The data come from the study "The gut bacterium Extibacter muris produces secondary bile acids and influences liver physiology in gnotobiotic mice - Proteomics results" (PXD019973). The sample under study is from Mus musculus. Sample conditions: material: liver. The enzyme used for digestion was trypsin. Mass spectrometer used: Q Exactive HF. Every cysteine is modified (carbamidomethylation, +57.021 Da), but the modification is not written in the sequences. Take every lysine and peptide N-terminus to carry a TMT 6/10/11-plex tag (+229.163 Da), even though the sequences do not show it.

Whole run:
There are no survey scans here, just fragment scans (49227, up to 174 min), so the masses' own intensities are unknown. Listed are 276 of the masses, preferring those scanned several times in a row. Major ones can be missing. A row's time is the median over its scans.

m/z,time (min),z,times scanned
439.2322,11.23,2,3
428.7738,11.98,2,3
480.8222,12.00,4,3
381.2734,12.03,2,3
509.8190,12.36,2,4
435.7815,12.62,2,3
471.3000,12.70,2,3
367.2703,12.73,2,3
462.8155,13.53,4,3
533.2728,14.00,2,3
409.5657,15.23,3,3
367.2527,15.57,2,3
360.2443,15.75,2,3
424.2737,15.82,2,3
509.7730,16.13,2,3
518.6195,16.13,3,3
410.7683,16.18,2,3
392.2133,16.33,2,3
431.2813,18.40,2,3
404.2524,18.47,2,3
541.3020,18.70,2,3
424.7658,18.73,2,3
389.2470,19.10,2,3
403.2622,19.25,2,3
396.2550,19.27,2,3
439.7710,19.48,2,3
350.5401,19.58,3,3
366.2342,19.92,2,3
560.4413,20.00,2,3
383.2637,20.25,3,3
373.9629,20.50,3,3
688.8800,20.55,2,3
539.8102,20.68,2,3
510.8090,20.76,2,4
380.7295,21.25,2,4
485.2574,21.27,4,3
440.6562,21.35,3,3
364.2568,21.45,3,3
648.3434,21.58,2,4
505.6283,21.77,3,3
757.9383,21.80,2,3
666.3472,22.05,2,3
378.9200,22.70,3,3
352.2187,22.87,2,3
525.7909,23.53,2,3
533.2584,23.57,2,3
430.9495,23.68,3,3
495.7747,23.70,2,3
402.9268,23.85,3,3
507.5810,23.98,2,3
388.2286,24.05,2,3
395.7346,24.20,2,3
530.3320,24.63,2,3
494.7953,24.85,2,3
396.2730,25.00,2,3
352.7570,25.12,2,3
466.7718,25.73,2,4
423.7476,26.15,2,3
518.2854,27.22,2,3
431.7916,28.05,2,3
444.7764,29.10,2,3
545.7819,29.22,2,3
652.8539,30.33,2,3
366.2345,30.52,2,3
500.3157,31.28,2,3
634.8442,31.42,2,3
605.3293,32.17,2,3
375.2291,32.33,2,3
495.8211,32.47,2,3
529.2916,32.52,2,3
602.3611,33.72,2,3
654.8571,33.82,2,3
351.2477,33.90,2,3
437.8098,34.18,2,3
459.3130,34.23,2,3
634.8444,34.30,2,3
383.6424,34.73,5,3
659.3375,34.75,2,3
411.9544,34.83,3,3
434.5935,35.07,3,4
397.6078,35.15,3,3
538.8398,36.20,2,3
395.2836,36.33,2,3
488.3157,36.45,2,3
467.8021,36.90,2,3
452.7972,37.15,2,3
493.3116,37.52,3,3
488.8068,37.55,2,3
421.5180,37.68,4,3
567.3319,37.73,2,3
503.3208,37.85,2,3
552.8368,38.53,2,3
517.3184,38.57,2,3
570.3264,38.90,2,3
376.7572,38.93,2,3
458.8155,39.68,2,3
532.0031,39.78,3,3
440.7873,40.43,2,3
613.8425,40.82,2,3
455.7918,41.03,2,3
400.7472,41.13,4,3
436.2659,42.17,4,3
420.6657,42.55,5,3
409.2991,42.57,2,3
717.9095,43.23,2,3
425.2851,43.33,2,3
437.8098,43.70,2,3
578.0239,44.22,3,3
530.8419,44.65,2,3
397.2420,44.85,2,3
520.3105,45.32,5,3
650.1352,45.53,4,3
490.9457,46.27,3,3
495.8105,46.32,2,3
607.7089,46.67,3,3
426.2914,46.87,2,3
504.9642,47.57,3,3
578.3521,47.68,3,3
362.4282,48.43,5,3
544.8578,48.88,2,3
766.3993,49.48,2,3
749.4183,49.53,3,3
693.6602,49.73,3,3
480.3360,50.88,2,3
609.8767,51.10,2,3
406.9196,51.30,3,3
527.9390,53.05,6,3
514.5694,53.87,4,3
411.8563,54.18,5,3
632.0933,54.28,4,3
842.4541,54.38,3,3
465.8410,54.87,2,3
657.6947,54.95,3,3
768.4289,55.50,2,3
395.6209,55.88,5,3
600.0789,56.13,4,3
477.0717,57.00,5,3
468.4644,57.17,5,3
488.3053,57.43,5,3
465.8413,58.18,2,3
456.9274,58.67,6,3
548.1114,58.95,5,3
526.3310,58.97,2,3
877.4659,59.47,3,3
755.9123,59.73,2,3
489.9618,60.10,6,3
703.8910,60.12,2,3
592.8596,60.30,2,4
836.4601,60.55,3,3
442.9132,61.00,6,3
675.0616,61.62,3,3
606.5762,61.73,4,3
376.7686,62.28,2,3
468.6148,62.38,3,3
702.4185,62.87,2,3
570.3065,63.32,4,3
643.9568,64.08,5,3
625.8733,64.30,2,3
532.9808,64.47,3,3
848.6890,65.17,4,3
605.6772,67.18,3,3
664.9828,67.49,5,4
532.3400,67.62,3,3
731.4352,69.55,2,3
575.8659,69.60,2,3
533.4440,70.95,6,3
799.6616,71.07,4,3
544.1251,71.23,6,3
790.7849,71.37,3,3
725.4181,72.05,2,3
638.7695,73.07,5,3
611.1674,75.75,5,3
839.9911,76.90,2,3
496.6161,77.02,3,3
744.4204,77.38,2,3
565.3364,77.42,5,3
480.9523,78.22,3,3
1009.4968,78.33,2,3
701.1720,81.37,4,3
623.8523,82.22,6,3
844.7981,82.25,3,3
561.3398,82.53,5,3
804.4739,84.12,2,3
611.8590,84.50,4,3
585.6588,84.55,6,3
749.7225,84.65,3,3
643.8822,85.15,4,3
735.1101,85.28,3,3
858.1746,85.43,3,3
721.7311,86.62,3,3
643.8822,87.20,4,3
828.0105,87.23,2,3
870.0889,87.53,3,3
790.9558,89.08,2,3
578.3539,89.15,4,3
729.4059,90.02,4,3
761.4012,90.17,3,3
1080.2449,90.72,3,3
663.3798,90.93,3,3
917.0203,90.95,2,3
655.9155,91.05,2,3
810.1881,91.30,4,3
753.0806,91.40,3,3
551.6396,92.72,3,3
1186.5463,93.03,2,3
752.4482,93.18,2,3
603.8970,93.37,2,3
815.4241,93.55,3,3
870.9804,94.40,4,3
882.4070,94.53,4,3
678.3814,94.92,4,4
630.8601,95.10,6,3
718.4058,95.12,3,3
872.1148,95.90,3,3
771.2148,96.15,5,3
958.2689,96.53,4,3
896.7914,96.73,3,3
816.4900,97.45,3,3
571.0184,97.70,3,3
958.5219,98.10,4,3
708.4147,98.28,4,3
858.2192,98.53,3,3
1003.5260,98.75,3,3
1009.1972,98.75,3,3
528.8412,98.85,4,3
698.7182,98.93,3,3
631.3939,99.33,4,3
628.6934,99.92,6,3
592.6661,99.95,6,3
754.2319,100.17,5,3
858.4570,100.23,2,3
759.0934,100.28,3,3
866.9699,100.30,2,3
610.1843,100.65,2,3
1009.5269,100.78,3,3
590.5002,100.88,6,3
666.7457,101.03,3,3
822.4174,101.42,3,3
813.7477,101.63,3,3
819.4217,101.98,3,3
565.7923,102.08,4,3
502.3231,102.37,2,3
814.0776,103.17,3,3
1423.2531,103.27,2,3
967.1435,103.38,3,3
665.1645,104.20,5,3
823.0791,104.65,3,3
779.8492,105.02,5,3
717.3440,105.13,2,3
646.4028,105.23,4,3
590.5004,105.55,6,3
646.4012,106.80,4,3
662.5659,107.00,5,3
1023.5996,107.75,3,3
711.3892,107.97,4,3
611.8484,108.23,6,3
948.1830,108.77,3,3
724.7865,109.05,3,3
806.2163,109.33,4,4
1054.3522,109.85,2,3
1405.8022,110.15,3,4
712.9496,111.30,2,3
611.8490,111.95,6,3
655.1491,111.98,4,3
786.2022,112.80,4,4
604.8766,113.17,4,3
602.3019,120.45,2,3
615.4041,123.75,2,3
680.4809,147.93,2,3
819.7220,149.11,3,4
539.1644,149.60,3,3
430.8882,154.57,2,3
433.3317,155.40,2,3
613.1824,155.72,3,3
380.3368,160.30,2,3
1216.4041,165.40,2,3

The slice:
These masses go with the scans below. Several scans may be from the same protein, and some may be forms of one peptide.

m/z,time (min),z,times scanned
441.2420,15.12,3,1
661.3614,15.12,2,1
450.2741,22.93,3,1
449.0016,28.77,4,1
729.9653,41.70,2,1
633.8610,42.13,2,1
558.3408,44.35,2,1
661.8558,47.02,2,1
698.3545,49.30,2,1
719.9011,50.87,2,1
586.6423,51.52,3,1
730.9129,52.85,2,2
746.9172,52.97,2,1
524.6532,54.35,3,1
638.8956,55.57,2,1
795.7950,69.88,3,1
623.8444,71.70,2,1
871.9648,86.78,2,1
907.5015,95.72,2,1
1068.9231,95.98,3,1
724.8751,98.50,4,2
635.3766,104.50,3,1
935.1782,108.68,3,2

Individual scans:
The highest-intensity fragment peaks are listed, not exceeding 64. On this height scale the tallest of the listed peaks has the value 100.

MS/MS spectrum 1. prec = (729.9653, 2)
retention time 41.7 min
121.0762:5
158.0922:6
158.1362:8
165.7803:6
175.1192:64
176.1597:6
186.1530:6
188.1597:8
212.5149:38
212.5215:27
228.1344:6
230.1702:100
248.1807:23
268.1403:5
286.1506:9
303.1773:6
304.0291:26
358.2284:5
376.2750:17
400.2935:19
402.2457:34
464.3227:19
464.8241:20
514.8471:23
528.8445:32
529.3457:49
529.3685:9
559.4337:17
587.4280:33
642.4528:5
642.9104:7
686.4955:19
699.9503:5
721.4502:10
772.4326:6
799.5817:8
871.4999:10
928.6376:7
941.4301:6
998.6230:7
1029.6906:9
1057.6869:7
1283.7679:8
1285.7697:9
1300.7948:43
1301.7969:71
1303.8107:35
Candidate: KVLQEVQR isolated at M+1 (99%)
From: Thiol S-methyltransferase TMT1B (Tmt1b, Q9DD20)
Annotation: [(158.0922, "y1-NH3+"), (175.1192, "y1+"), (230.1702, "whole tag"), (286.1506, "y2-NH3+"), (303.1773, "y2+"), (402.2457, "y3+"), (464.3227, "b4++"), (464.8241, "b4++ isotope"), (528.8445, "b5++"), (529.3457, "b5++ isotope"), (559.4337, "a1+"), (587.4280, "b1+"), (686.4955, "b2+"), (772.4326, "y6+"), (799.5817, "b3+"), (871.4999, "y7+")]

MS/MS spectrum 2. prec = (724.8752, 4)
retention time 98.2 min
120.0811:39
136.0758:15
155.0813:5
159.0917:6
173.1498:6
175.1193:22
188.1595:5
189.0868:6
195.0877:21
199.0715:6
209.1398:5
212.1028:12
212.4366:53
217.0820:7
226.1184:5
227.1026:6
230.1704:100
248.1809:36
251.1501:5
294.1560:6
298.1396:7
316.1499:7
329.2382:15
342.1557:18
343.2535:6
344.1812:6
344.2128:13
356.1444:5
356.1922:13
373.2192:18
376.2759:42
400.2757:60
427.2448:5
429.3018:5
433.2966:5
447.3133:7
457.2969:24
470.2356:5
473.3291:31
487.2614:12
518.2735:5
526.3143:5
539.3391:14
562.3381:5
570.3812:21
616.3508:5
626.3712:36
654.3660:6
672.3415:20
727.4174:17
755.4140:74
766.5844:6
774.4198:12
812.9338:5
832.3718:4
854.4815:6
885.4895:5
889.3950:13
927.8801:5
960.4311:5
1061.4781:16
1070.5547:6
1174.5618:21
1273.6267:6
Candidate: VAPEEVSEVIFGHVLTAGCGQNPTR (99%)
From: Acetyl-CoA acetyltransferase, cytosolic (Acat2, Q8CAY6)
Annotation: [(120.0811, "Imm-F"), (175.1193, "y1+"), (230.1704, "whole tag"), (294.1560, "internal GHV"), (298.1396, "internal APE"), (316.1499, "internal EVS"), (329.2382, "b1+"), (342.1557, "internal FGH"), (356.1444, "internal PEE"), (356.1922, "y3-NH3+"), (373.2192, "y3+"), (400.2757, "b2+"), (470.2356, "y4-NH3+"), (487.2614, "y4+"), (626.3712, "b4+"), (672.3415, "y6+"), (727.4174, "a5+"), (755.4140, "b5+"), (832.3718, "y7+"), (854.4815, "b6+"), (889.3950, "y8+"), (960.4311, "y9+"), (1061.4781, "y10+"), (1070.5547, "b8+"), (1174.5618, "y11+"), (1273.6267, "y12+")]

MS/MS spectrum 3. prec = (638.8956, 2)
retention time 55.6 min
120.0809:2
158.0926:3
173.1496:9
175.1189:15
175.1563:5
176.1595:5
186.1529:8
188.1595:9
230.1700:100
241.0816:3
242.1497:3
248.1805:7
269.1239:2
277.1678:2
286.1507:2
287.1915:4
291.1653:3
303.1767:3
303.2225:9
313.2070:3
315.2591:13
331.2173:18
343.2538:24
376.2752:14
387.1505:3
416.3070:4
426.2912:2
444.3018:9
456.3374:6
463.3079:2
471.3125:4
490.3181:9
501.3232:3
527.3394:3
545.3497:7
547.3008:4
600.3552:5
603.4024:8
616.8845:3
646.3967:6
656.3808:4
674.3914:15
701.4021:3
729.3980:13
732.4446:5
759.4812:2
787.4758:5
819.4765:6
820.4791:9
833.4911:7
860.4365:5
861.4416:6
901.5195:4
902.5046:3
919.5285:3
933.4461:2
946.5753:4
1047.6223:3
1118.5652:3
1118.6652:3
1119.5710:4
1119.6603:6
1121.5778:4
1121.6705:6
Candidate: TLTELNK (99%)
From: Synaptosomal-associated protein 23 (Snap23, O09044)
Annotation: [(230.1700, "whole tag"), (303.2225, "a1+"), (331.2173, "b1+"), (376.2752, "y1+"), (416.3070, "a2+"), (426.2912, "b2-H2O+"), (444.3018, "b2+"), (490.3181, "y2+"), (527.3394, "b3-H2O+"), (545.3497, "b3+"), (603.4024, "y3+"), (646.3967, "a4+"), (656.3808, "b4-H2O+"), (674.3914, "b4+"), (732.4446, "y4+"), (759.4812, "a5+"), (787.4758, "b5+"), (833.4911, "y5+"), (901.5195, "b6+"), (946.5753, "y6+")]
Probable second peptide in the scan: LQEEMLQR [z=2] - y1+ 175.1189, y2+ 303.1767, b2+ 471.3125, y4+ 547.3008, b3+ 600.3552, b4+ 729.3980, b5+ 860.4365, y7+ 933.4461

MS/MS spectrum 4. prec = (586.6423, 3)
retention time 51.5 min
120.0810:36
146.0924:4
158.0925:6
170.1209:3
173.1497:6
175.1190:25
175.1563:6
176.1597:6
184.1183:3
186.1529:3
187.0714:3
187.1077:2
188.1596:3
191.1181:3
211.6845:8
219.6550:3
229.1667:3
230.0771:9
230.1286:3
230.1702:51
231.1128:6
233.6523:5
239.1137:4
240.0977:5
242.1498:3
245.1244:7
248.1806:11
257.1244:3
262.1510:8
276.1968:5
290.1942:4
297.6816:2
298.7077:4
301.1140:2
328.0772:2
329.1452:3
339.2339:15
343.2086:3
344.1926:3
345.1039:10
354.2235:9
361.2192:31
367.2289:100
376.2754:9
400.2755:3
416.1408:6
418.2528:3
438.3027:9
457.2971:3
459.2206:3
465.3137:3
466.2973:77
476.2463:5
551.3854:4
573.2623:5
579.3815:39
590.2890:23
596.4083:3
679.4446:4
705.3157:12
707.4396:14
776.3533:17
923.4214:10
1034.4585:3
Candidate: HVLQQFADNDVSR (99%)
From: Peroxisomal multifunctional enzyme type 2 (Hsd17b4, P51660)
Annotation: [(120.0810, "Imm-F"), (158.0925, "y1-NH3+"), (175.1190, "y1+"), (184.1183, "b1++"), (187.0714, "internal AD"), (187.1077, "internal VS"), (230.0771, "internal DN"), (230.1702, "whole tag"), (233.6523, "b2++"), (242.1498, "internal LQ"), (245.1244, "y2-NH3+"), (257.1244, "internal QQ"), (262.1510, "y2+"), (290.1942, "b3++"), (301.1140, "internal ADN"), (329.1452, "internal NDV"), (339.2339, "a1+"), (343.2086, "y3-H2O+"), (344.1926, "y3-NH3+"), (345.1039, "internal DND"), (354.2235, "b4++"), (361.2192, "y3+"), (367.2289, "b1+"), (416.1408, "internal ADND"), (418.2528, "b5++"), (438.3027, "a2+"), (459.2206, "y4-NH3+"), (466.2973, "b2+"), (476.2463, "y4+"), (551.3854, "a3+"), (573.2623, "y5-NH3+"), (579.3815, "b3+"), (590.2890, "y5+"), (679.4446, "a4+"), (705.3157, "y6+"), (707.4396, "b4+"), (776.3533, "y7+"), (923.4214, "y8+"), (1034.4585, "y9-NH3+")]

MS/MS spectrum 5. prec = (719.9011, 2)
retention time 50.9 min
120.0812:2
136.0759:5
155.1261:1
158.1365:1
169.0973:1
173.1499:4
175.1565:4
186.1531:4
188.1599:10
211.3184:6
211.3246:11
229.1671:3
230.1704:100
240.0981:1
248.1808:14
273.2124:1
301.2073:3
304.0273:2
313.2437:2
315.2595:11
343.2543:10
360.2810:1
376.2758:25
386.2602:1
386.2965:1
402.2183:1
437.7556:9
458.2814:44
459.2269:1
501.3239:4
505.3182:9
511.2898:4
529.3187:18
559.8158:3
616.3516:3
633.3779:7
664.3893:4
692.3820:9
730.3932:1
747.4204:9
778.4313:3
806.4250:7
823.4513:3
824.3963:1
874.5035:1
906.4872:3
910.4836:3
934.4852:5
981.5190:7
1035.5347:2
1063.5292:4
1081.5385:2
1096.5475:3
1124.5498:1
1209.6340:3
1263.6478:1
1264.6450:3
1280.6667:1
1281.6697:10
Candidate: LDAYNQEK (99%)
From: Farnesyl pyrophosphate synthase (Fdps, Q920E5)
Annotation: [(136.0759, "Imm-Y"), (230.1704, "whole tag"), (315.2595, "a1+"), (343.2543, "b1+"), (376.2758, "y1+"), (458.2814, "b2+"), (501.3239, "a3+"), (505.3182, "y2+"), (529.3187, "b3+"), (616.3516, "y3-NH3+"), (633.3779, "y3+"), (664.3893, "a4+"), (692.3820, "b4+"), (730.3932, "y4-NH3+"), (747.4204, "y4+"), (778.4313, "a5+"), (806.4250, "b5+"), (906.4872, "a6+"), (910.4836, "y5+"), (934.4852, "b6+"), (981.5190, "y6+"), (1035.5347, "a7+"), (1063.5292, "b7+"), (1096.5475, "y7+")]

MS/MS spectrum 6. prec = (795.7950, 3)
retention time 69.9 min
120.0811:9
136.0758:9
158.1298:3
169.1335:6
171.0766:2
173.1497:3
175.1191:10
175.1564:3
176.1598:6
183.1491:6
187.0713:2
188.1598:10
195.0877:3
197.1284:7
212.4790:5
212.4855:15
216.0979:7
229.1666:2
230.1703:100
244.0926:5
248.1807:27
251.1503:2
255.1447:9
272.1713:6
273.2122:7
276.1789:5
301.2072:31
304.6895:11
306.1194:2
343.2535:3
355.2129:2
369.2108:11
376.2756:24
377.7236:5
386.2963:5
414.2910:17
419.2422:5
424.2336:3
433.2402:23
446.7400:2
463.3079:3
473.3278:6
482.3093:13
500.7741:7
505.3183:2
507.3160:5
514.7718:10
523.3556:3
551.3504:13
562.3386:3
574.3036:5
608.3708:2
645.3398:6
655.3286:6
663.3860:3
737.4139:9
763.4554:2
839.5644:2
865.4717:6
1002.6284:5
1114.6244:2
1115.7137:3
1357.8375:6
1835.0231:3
Candidate: ALHGEQYLELYKPLPR (99%)
From: Peroxisomal multifunctional enzyme type 2 (Hsd17b4, P51660)
Annotation: [(136.0758, "Imm-Y"), (175.1191, "y1+"), (187.0713, "internal GE"), (195.0877, "internal HG"), (230.1703, "whole tag"), (251.1503, "internal LH"), (255.1447, "y2-NH3+"), (272.1713, "y2+"), (273.2122, "a1+"), (276.1789, "b3++"), (301.2072, "b1+"), (304.6895, "b4++"), (369.2108, "b5++"), (386.2963, "a2+"), (414.2910, "b2+"), (424.2336, "b6-H2O++"), (433.2402, "b6++"), (482.3093, "y4+"), (514.7718, "b7++"), (523.3556, "a3+"), (551.3504, "b3+"), (608.3708, "b4+"), (737.4139, "b5+"), (763.4554, "internal ELYK"), (839.5644, "y5+"), (865.4717, "b6+"), (1002.6284, "y6+"), (1115.7137, "y7+"), (1357.8375, "y9+"), (1835.0231, "y13+")]

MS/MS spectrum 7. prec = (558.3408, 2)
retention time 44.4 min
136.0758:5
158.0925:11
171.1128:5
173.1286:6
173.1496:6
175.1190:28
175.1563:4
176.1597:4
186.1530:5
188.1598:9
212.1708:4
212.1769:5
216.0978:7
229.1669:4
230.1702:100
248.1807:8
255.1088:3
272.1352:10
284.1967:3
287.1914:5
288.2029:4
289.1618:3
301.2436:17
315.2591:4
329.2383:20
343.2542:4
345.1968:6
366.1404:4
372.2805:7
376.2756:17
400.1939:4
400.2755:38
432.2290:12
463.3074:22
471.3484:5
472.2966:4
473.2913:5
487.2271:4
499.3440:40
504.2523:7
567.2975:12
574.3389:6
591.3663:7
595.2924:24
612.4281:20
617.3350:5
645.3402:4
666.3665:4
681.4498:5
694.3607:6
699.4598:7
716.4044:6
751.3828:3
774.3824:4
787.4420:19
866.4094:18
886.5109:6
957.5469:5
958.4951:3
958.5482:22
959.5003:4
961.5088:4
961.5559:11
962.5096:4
Candidate: VAVLSQNR (99%)
From: Acetyl-CoA acetyltransferase, cytosolic (Acat2, Q8CAY6)
Annotation: [(158.0925, "y1-NH3+"), (175.1190, "y1+"), (230.1702, "whole tag"), (272.1352, "y2-NH3+"), (284.1967, "internal AVL"), (289.1618, "y2+"), (301.2436, "a1+"), (329.2383, "b1+"), (372.2805, "a2+"), (400.1939, "y3-NH3+"), (400.2755, "b2+"), (471.3484, "a3+"), (487.2271, "y4-NH3+"), (499.3440, "b3+"), (504.2523, "y4+"), (612.4281, "b4+"), (617.3350, "y5+"), (681.4498, "b5-H2O+"), (699.4598, "b5+"), (716.4044, "y6+"), (787.4420, "y7+")]

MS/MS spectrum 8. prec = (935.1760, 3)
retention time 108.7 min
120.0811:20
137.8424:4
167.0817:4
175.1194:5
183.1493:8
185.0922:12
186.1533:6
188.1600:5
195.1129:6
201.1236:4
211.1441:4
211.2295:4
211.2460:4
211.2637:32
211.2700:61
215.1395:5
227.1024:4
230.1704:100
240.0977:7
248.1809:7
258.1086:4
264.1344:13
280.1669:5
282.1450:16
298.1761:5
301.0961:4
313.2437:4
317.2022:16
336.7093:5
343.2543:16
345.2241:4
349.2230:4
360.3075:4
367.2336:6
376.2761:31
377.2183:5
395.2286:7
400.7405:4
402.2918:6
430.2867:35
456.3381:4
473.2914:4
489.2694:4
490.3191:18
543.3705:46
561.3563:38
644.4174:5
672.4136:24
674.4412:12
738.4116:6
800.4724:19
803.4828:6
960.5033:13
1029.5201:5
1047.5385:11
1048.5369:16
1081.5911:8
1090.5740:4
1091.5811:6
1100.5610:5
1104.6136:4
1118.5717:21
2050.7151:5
Candidate: SLIEQCSAPLPPSIFMELANK (99%)
From: Farnesyl pyrophosphate synthase (Fdps, Q920E5)
Annotation: [(120.0811, "Imm-F"), (167.0817, "internal PS-H2O"), (183.1493, "internal PL-CO"), (185.0922, "internal PS"), (195.1129, "internal PP"), (201.1236, "internal SI"), (211.1441, "internal PL"), (230.1704, "whole tag"), (240.0977, "internal EQ-H2O"), (258.1086, "internal EQ"), (264.1344, "internal PPS-H2O"), (280.1669, "internal PSI-H2O"), (282.1450, "internal PPS"), (298.1761, "internal PSI"), (317.2022, "b1+"), (376.2761, "y1+"), (395.2286, "internal LPPS"), (402.2918, "a2+"), (430.2867, "b2+"), (473.2914, "y2-NH3+"), (490.3191, "y2+"), (543.3705, "b3+"), (561.3563, "y3+"), (644.4174, "a4+"), (672.4136, "b4+"), (674.4412, "y4+"), (738.4116, "y11++"), (800.4724, "b5+"), (803.4828, "y5+"), (960.5033, "b6+"), (1029.5201, "b7-H2O+"), (1047.5385, "b7+"), (1081.5911, "y7+"), (1090.5740, "a8+"), (1091.5811, "a8+ isotope"), (1100.5610, "b8-H2O+"), (1118.5717, "b8+")]

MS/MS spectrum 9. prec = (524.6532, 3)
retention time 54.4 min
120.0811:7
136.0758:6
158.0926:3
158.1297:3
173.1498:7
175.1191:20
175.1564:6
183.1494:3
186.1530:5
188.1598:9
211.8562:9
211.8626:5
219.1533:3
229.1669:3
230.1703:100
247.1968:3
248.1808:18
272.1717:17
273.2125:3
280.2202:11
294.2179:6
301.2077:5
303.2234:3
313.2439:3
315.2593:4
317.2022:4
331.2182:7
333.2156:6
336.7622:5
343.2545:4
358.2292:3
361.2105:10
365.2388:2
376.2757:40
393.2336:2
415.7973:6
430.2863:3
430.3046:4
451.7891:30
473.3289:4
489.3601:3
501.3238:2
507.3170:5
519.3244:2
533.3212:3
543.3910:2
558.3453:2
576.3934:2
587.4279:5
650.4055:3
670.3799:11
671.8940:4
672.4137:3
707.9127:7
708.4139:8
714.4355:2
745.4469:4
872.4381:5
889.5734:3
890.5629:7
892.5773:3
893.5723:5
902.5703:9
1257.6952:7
Candidate: KISDYMK (99%)
From: Glutathione S-transferase Mu 2 (Gstm2, P15626) (or a close relative)
Annotation: [(136.0758, "Imm-Y"), (230.1703, "whole tag"), (294.2179, "b1++"), (376.2757, "y1+"), (451.7891, "b4++"), (507.3170, "y2+"), (533.3212, "b5++"), (587.4279, "b1+"), (670.3799, "y3+"), (872.4381, "y5+"), (902.5703, "b4+")]

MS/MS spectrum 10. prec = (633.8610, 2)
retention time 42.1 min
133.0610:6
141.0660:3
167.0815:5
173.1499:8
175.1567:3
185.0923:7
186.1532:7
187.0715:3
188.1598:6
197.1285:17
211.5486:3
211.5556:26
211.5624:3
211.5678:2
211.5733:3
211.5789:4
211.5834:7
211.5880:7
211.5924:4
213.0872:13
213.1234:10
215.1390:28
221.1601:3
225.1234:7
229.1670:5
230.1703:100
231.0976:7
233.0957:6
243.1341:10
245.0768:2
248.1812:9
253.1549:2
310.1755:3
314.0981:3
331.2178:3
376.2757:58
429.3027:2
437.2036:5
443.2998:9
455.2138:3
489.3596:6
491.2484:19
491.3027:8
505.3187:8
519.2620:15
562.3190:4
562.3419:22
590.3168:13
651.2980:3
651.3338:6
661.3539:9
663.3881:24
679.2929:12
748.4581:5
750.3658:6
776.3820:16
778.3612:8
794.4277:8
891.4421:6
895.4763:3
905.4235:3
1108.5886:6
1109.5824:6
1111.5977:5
Candidate: SSDCVIK (20%) or SSDCVLK (20%) or something unlisted (60%)
From: Zinc finger protein 330 (Znf330, Q922H9) (or a close relative), if the peptide is right
Annotation for the first candidate: [(230.1703, "whole tag"), (376.2757, "y1+"), (489.3596, "y2+"), (519.2620, "b3+"), (651.2980, "a4+"), (679.2929, "b4+"), (748.4581, "y4+"), (750.3658, "a5+"), (778.3612, "b5+"), (891.4421, "b6+")]

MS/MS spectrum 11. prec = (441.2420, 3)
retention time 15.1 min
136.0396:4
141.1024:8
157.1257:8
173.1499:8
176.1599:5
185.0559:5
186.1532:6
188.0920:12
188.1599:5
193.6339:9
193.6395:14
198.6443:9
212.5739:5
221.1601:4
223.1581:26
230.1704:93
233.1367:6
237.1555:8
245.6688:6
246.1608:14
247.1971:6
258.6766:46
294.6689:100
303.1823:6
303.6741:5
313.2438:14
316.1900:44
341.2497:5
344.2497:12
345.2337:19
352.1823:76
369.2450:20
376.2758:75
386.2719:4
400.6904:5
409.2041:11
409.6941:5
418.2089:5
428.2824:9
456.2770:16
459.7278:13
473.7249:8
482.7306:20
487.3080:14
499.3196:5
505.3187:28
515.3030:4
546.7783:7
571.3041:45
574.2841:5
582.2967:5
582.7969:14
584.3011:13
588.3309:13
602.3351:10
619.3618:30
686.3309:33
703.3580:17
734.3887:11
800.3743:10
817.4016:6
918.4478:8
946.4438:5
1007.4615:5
Candidate: RSDDNEK (99%)
From: Adenylate kinase 2, mitochondrial (Ak2, Q9WTP6)
Annotation: [(193.6395, "b1++"), (230.1704, "whole tag"), (237.1555, "b2++"), (294.6689, "b3++"), (352.1823, "b4++"), (376.2758, "y1+"), (386.2719, "b1+"), (400.6904, "b5-NH3++"), (409.2041, "b5++"), (456.2770, "b2-NH3+"), (473.7249, "b6++"), (487.3080, "y2-H2O+"), (505.3187, "y2+"), (571.3041, "b3-NH3+"), (588.3309, "b3+"), (602.3351, "y3-NH3+"), (619.3618, "y3+"), (686.3309, "b4-NH3+"), (703.3580, "b4+"), (734.3887, "y4+"), (800.3743, "b5-NH3+"), (817.4016, "b5+"), (918.4478, "a6+"), (946.4438, "b6+")]

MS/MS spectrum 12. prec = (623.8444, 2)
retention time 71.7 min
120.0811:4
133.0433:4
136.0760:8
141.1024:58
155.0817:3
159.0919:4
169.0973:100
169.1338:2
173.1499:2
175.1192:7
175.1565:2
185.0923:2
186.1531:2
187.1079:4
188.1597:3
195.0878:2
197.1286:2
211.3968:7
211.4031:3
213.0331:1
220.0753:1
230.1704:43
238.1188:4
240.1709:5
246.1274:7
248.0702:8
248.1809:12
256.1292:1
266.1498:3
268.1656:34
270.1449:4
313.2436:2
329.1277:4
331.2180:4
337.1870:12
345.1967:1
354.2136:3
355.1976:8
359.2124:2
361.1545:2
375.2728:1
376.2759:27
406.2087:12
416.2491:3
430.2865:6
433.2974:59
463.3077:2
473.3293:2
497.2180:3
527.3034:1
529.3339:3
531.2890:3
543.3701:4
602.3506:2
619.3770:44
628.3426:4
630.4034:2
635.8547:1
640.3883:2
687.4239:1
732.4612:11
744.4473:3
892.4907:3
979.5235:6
Candidate: unidentified

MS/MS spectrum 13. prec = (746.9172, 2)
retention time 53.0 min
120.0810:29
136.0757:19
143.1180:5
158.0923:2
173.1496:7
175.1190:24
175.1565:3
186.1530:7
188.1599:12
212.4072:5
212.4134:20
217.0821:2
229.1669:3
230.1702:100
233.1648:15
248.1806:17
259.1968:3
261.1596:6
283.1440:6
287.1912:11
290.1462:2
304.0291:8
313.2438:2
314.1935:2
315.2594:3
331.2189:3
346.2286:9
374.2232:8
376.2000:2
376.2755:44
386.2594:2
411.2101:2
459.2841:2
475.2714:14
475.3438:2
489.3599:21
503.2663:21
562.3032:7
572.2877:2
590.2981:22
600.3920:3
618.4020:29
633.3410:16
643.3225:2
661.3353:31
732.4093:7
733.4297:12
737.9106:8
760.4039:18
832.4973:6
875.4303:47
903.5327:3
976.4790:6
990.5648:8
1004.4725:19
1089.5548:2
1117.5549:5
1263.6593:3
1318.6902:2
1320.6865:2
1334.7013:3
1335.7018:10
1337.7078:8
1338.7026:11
Candidate: GSESAVDELK (99%)
From: Shootin-1 (Shtn1, Q8K2Q9)
Annotation: [(217.0821, "internal SE"), (230.1702, "whole tag"), (259.1968, "a1+"), (287.1912, "b1+"), (346.2286, "a2+"), (374.2232, "b2+"), (376.2755, "y1+"), (475.2714, "a3+"), (489.3599, "y2+"), (503.2663, "b3+"), (562.3032, "a4+"), (572.2877, "b4-H2O+"), (590.2981, "b4+"), (600.3920, "y3-H2O+"), (618.4020, "y3+"), (633.3410, "a5+"), (643.3225, "b5-H2O+"), (661.3353, "b5+"), (732.4093, "a6+"), (733.4297, "y4+"), (737.9106, "p-H2O++"), (760.4039, "b6+"), (832.4973, "y5+"), (875.4303, "b7+"), (903.5327, "y6+"), (976.4790, "a8+"), (990.5648, "y7+"), (1004.4725, "b8+"), (1089.5548, "a9+"), (1117.5549, "b9+")]

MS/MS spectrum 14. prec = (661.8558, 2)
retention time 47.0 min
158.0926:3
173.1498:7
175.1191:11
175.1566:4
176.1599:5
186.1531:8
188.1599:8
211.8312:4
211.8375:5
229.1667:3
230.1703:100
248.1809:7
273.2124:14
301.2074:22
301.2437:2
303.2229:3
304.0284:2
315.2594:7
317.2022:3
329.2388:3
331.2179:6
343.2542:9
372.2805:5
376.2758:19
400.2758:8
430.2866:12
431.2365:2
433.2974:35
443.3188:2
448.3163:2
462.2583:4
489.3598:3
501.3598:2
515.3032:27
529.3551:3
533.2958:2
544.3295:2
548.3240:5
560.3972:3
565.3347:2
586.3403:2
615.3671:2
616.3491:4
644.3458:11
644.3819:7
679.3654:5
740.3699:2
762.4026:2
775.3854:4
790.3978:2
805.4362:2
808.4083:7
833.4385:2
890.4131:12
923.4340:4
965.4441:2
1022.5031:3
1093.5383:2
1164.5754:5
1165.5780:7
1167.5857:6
Candidate: AVDEMN[Deamidated]GK (99%)
From: Polyadenylate-binding protein 1 (Pabpc1, P29341)
Annotation: [(230.1703, "whole tag"), (273.2124, "a1+"), (301.2074, "b1+"), (372.2805, "a2+"), (376.2758, "y1+"), (400.2758, "b2+"), (433.2974, "y2+"), (515.3032, "b3+"), (548.3240, "y3+"), (616.3491, "a4+"), (644.3458, "b4+"), (679.3654, "y4+"), (775.3854, "b5+"), (790.3978, "y5-H2O+"), (808.4083, "y5+"), (890.4131, "b6+"), (923.4340, "y6+"), (1022.5031, "y7+")]

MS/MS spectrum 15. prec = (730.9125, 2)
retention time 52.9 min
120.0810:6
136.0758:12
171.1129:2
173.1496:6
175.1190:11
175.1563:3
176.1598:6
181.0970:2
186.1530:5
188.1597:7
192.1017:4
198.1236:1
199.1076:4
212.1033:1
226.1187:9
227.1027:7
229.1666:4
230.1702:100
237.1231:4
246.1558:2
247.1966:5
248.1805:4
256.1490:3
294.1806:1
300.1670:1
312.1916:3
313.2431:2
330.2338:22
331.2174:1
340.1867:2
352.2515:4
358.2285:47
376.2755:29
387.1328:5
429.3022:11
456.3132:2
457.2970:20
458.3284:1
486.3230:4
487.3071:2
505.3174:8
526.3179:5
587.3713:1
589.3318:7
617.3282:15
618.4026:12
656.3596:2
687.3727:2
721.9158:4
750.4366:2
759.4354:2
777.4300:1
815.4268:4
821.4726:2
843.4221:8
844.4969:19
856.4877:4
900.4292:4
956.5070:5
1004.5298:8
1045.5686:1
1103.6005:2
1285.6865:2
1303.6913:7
Candidate: QVCPELEK (99%)
From: Medium-chain acyl-CoA ligase ACSF2, mitochondrial (Acsf2, Q8VCW8)
Annotation: [(199.1076, "internal PE-CO"), (227.1027, "internal PE"), (230.1702, "whole tag"), (330.2338, "a1+"), (340.1867, "internal PEL"), (358.2285, "b1+"), (376.2755, "y1+"), (387.1328, "internal CPE"), (429.3022, "a2+"), (457.2970, "b2+"), (487.3071, "y2-H2O+"), (505.3174, "y2+"), (589.3318, "a3+"), (617.3282, "b3+"), (618.4026, "y3+"), (815.4268, "a5+"), (843.4221, "b5+"), (844.4969, "y5+"), (956.5070, "b6+"), (1004.5298, "y6+"), (1103.6005, "y7+")]

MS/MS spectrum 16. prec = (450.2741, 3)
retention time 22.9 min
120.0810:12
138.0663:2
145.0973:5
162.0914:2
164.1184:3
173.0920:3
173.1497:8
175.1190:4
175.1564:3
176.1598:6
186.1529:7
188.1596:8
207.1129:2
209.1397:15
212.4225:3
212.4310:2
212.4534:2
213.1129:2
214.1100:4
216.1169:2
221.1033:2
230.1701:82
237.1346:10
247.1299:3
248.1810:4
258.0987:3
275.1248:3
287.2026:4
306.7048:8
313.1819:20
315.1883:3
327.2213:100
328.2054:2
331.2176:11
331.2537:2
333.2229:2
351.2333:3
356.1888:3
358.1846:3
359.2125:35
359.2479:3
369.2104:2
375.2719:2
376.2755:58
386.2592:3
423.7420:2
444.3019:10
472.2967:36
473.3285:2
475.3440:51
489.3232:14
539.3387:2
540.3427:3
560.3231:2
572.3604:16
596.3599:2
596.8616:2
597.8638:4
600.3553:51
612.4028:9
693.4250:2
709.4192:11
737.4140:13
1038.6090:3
Candidate: ELQHHVK (99%)
From: Acyl-coenzyme A synthetase ACSM1, mitochondrial (Acsm1, Q91VA0)
Annotation: [(209.1397, "internal HV-CO"), (230.1701, "whole tag"), (237.1346, "internal HV"), (247.1299, "internal HH-CO"), (275.1248, "internal HH"), (306.7048, "y3++"), (331.2176, "a1+"), (359.2125, "b1+"), (359.2479, "y1-NH3+"), (369.2104, "b4++"), (376.2755, "y1+"), (444.3019, "a2+"), (472.2967, "b2+"), (475.3440, "y2+"), (572.3604, "a3+"), (600.3553, "b3+"), (612.4028, "y3+"), (709.4192, "a4+"), (737.4140, "b4+")]

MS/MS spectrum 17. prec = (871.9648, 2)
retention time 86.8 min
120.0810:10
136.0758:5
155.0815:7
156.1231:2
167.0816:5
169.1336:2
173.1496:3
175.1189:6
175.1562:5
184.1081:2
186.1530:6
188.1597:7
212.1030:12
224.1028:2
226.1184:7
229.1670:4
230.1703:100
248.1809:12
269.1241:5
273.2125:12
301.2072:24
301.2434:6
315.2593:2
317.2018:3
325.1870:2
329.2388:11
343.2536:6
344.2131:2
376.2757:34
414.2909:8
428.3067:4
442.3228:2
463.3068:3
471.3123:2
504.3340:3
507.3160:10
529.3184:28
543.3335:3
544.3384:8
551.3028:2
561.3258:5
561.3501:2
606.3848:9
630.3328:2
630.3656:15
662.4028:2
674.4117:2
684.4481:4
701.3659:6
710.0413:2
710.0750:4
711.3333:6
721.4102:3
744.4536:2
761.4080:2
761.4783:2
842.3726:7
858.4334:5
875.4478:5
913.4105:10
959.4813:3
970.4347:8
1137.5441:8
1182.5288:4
Candidate: ALDTMNFDVMK (99%)
From: a variant or close relative of Polyadenylate-binding protein 1 (Pabpc1, P29341)
Annotation: [(120.0810, "Imm-F"), (230.1703, "whole tag"), (273.2125, "a1+"), (301.2072, "b1+"), (376.2757, "y1+"), (414.2909, "b2+"), (507.3160, "y2+"), (529.3184, "b3+"), (606.3848, "y3+"), (630.3656, "b4+"), (721.4102, "y4+"), (761.4080, "b5+"), (875.4478, "b6+"), (1137.5441, "b8+")]

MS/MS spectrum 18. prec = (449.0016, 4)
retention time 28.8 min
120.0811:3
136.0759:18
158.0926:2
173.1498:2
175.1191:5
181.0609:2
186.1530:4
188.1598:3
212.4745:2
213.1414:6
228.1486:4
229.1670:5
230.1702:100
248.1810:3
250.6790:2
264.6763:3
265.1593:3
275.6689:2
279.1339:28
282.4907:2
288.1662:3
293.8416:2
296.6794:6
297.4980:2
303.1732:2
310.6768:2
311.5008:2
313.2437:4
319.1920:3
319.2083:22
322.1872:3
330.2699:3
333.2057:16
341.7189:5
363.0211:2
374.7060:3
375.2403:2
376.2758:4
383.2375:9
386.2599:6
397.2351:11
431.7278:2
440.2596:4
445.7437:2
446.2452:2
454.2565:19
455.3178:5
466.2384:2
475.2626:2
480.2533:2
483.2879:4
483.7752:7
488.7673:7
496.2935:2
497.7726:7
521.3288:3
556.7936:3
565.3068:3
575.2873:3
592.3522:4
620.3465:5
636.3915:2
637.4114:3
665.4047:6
Candidate: R[Dimethyl]GGHQNSYKPY (85%) or something unlisted (15%)
From: Heterogeneous nuclear ribonucleoprotein D0 (Hnrnpd, Q60668)
Annotation: [(136.0759, "Imm-Y"), (230.1702, "whole tag"), (264.6763, "b3++"), (265.1593, "b5+++"), (279.1339, "y2+"), (303.1732, "b6+++"), (333.2057, "b4++"), (397.2351, "b5++"), (445.7437, "b6-NH3++"), (454.2565, "b6++"), (488.7673, "b7-H2O++"), (497.7726, "b7++"), (636.3915, "y3+"), (637.4114, "a4+"), (665.4047, "b4+")]

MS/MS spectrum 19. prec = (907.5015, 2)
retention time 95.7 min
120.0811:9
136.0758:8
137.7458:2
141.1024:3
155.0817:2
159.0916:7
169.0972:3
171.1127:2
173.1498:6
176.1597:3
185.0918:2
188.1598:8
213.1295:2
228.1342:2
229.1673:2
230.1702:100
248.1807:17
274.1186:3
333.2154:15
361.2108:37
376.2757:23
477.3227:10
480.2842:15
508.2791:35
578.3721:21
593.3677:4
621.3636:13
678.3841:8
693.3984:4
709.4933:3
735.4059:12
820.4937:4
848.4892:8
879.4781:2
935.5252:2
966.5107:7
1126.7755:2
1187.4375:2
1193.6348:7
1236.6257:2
Candidate: MFIGGLSWDTTK (99%)
From: Heterogeneous nuclear ribonucleoprotein D0 (Hnrnpd, Q60668)
Annotation: [(120.0811, "Imm-F"), (159.0916, "Imm-W"), (171.1127, "internal IG"), (228.1342, "internal IGG"), (230.1702, "whole tag"), (274.1186, "internal SW"), (333.2154, "a1+"), (361.2108, "b1+"), (376.2757, "y1+"), (477.3227, "y2+"), (480.2842, "a2+"), (508.2791, "b2+"), (578.3721, "y3+"), (593.3677, "a3+"), (621.3636, "b3+"), (678.3841, "b4+"), (693.3984, "y4+"), (735.4059, "b5+"), (820.4937, "a6+"), (848.4892, "b6+"), (879.4781, "y5+"), (935.5252, "b7+"), (966.5107, "y6+"), (1193.6348, "y9+"), (1236.6257, "b9+")]

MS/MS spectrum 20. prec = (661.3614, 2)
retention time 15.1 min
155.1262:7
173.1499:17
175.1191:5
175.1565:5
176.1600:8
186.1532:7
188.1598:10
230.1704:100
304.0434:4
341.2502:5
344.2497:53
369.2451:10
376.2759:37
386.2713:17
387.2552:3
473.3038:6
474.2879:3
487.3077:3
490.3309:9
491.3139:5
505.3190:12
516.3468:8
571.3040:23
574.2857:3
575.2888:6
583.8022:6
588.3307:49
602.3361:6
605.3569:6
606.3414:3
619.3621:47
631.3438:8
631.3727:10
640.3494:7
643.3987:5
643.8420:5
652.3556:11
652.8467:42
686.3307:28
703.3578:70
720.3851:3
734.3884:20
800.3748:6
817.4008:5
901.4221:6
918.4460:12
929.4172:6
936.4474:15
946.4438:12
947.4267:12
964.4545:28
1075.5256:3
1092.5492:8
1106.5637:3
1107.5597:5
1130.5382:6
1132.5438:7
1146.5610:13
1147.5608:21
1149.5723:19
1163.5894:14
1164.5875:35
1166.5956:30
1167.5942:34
The same neutral mass as scan 11, in a different charge state and at about the same time. The peaks in common include that scan's b3+, b4+, b5+, b6+, y1+, y2+, y3+ and y4+.
Candidate: RSDDNEK (99%)
From: Adenylate kinase 2, mitochondrial (Ak2, Q9WTP6)
Annotation: [(230.1704, "whole tag"), (376.2759, "y1+"), (386.2713, "b1+"), (473.3038, "b2+"), (487.3077, "y2-H2O+"), (505.3190, "y2+"), (571.3040, "b3-NH3+"), (588.3307, "b3+"), (602.3361, "y3-NH3+"), (619.3621, "y3+"), (652.3556, "p-H2O++"), (652.8467, "p-NH3++"), (686.3307, "b4-NH3+"), (703.3578, "b4+"), (734.3884, "y4+"), (800.3748, "b5-NH3+"), (817.4008, "b5+"), (918.4460, "y6-H2O+"), (929.4172, "b6-NH3+"), (936.4474, "y6+"), (946.4438, "b6+")]

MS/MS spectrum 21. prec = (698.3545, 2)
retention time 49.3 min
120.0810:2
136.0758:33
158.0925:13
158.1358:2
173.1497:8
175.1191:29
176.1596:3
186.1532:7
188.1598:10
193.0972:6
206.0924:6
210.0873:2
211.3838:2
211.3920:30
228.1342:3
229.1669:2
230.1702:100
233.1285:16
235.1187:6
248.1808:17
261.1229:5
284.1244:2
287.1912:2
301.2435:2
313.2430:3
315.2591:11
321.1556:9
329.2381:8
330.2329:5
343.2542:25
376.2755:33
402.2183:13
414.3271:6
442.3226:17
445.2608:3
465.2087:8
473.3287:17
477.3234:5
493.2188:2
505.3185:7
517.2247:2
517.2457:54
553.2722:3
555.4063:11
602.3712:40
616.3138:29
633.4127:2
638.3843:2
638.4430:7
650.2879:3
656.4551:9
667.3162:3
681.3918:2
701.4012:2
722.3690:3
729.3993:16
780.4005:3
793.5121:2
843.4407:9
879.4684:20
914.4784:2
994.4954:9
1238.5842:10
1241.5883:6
Candidate: GDDVINASGYR (99%)
From: Acyl-coenzyme A synthetase ACSM1, mitochondrial (Acsm1, Q91VA0)
Annotation: [(136.0758, "Imm-Y"), (158.0925, "y1-NH3+"), (175.1191, "y1+"), (230.1702, "whole tag"), (287.1912, "b1+"), (321.1556, "y2-NH3+"), (402.2183, "b2+"), (465.2087, "y4-NH3+"), (517.2457, "b3+"), (553.2722, "y5+"), (616.3138, "b4+"), (650.2879, "y6-NH3+"), (667.3162, "y6+"), (701.4012, "a5+"), (729.3993, "b5+"), (780.4005, "y7+"), (843.4407, "b6+"), (879.4684, "y8+"), (914.4784, "b7+"), (994.4954, "y9+")]

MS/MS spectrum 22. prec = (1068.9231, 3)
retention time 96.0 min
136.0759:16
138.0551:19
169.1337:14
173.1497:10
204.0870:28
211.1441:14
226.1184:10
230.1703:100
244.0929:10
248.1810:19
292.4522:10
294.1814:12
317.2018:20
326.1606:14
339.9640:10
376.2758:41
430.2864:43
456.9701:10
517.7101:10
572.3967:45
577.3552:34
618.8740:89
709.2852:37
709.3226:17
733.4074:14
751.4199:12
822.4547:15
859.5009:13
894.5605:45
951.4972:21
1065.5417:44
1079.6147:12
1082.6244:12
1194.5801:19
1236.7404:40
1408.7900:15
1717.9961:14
Candidate: no peptide assigned

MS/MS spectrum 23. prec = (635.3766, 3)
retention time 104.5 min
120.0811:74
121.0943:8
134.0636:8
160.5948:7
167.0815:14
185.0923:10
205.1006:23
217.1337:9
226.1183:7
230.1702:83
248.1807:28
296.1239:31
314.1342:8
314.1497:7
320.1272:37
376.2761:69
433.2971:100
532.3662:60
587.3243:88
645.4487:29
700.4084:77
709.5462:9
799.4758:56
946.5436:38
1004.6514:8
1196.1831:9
Candidate: LEDLVFPSEIVGK (99%)
From: Small ribosomal subunit protein eS7 (Rps7, P62082)
Annotation: [(120.0811, "Imm-F"), (167.0815, "internal PS-H2O"), (185.0923, "internal PS"), (230.1702, "whole tag"), (296.1239, "internal PSE-H2O"), (314.1342, "internal PSE"), (376.2761, "y1+"), (433.2971, "y2+"), (532.3662, "y3+"), (587.3243, "b3+"), (645.4487, "y4+"), (700.4084, "b4+"), (799.4758, "b5+"), (946.5436, "b6+")]

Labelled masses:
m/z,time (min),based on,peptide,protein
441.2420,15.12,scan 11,RSDDNEK,Ak2
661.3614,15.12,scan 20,RSDDNEK,Ak2
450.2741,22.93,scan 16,ELQHHVK,Acsm1
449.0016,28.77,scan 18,R[Dimethyl]GGHQNSYKPY,Hnrnpd
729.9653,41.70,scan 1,KVLQEVQR isolated at M+1,Tmt1b
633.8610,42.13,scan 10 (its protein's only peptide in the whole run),SSDCVIK (only a guess),"Znf330 (or a close relative), if the peptide is right (rests on one peptide)"
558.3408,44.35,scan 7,VAVLSQNR,Acat2
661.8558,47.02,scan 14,AVDEMN[Deamidated]GK,Pabpc1
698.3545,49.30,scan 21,GDDVINASGYR,Acsm1
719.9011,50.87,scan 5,LDAYNQEK,Fdps
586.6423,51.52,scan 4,HVLQQFADNDVSR,Hsd17b4
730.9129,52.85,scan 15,QVCPELEK,Acsf2
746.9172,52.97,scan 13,GSESAVDELK,Shtn1
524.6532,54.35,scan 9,KISDYMK,Gstm2 (or a close relative)
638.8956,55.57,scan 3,TLTELNK,Snap23
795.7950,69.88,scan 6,ALHGEQYLELYKPLPR,Hsd17b4
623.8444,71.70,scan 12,unknown,-
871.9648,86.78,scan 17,ALDTMNFDVMK,a variant or close relative of Pabpc1
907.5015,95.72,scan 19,MFIGGLSWDTTK,Hnrnpd
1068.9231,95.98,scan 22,unknown,-
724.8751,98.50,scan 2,VAPEEVSEVIFGHVLTAGCGQNPTR,Acat2
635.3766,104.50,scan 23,LEDLVFPSEIVGK,Rps7
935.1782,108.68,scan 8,SLIEQCSAPLPPSIFMELANK,Fdps

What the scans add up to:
- Scans 2 and 7: 2 peptides of Acetyl-CoA acetyltransferase, cytosolic (Acat2, Q8CAY6). These scans cover residues 47-71 and 181-188 of its 397 residues.
- Scans 4 and 6: 2 peptides of Peroxisomal multifunctional enzyme type 2 (Hsd17b4, P51660). These scans cover residues 403-418 and 542-554 of its 735 residues.
- Scans 5 and 8: 2 peptides of Farnesyl pyrophosphate synthase (Fdps, Q920E5). These scans cover residues 7-14 and 327-347 of its 353 residues.
- Scans 14 and 17: 2 peptides of Polyadenylate-binding protein 1 (Pabpc1, P29341) or of its close relatives.
- Scans 16 and 21: 2 peptides of Acyl-coenzyme A synthetase ACSM1, mitochondrial (Acsm1, Q91VA0). These scans cover residues 464-474 and 528-534 of its 573 residues.
- Scans 18 and 19: 2 peptides of Heterogeneous nuclear ribonucleoprotein D0 (Hnrnpd, Q60668). These scans cover residues 99-110 and 345-355 of its 355 residues.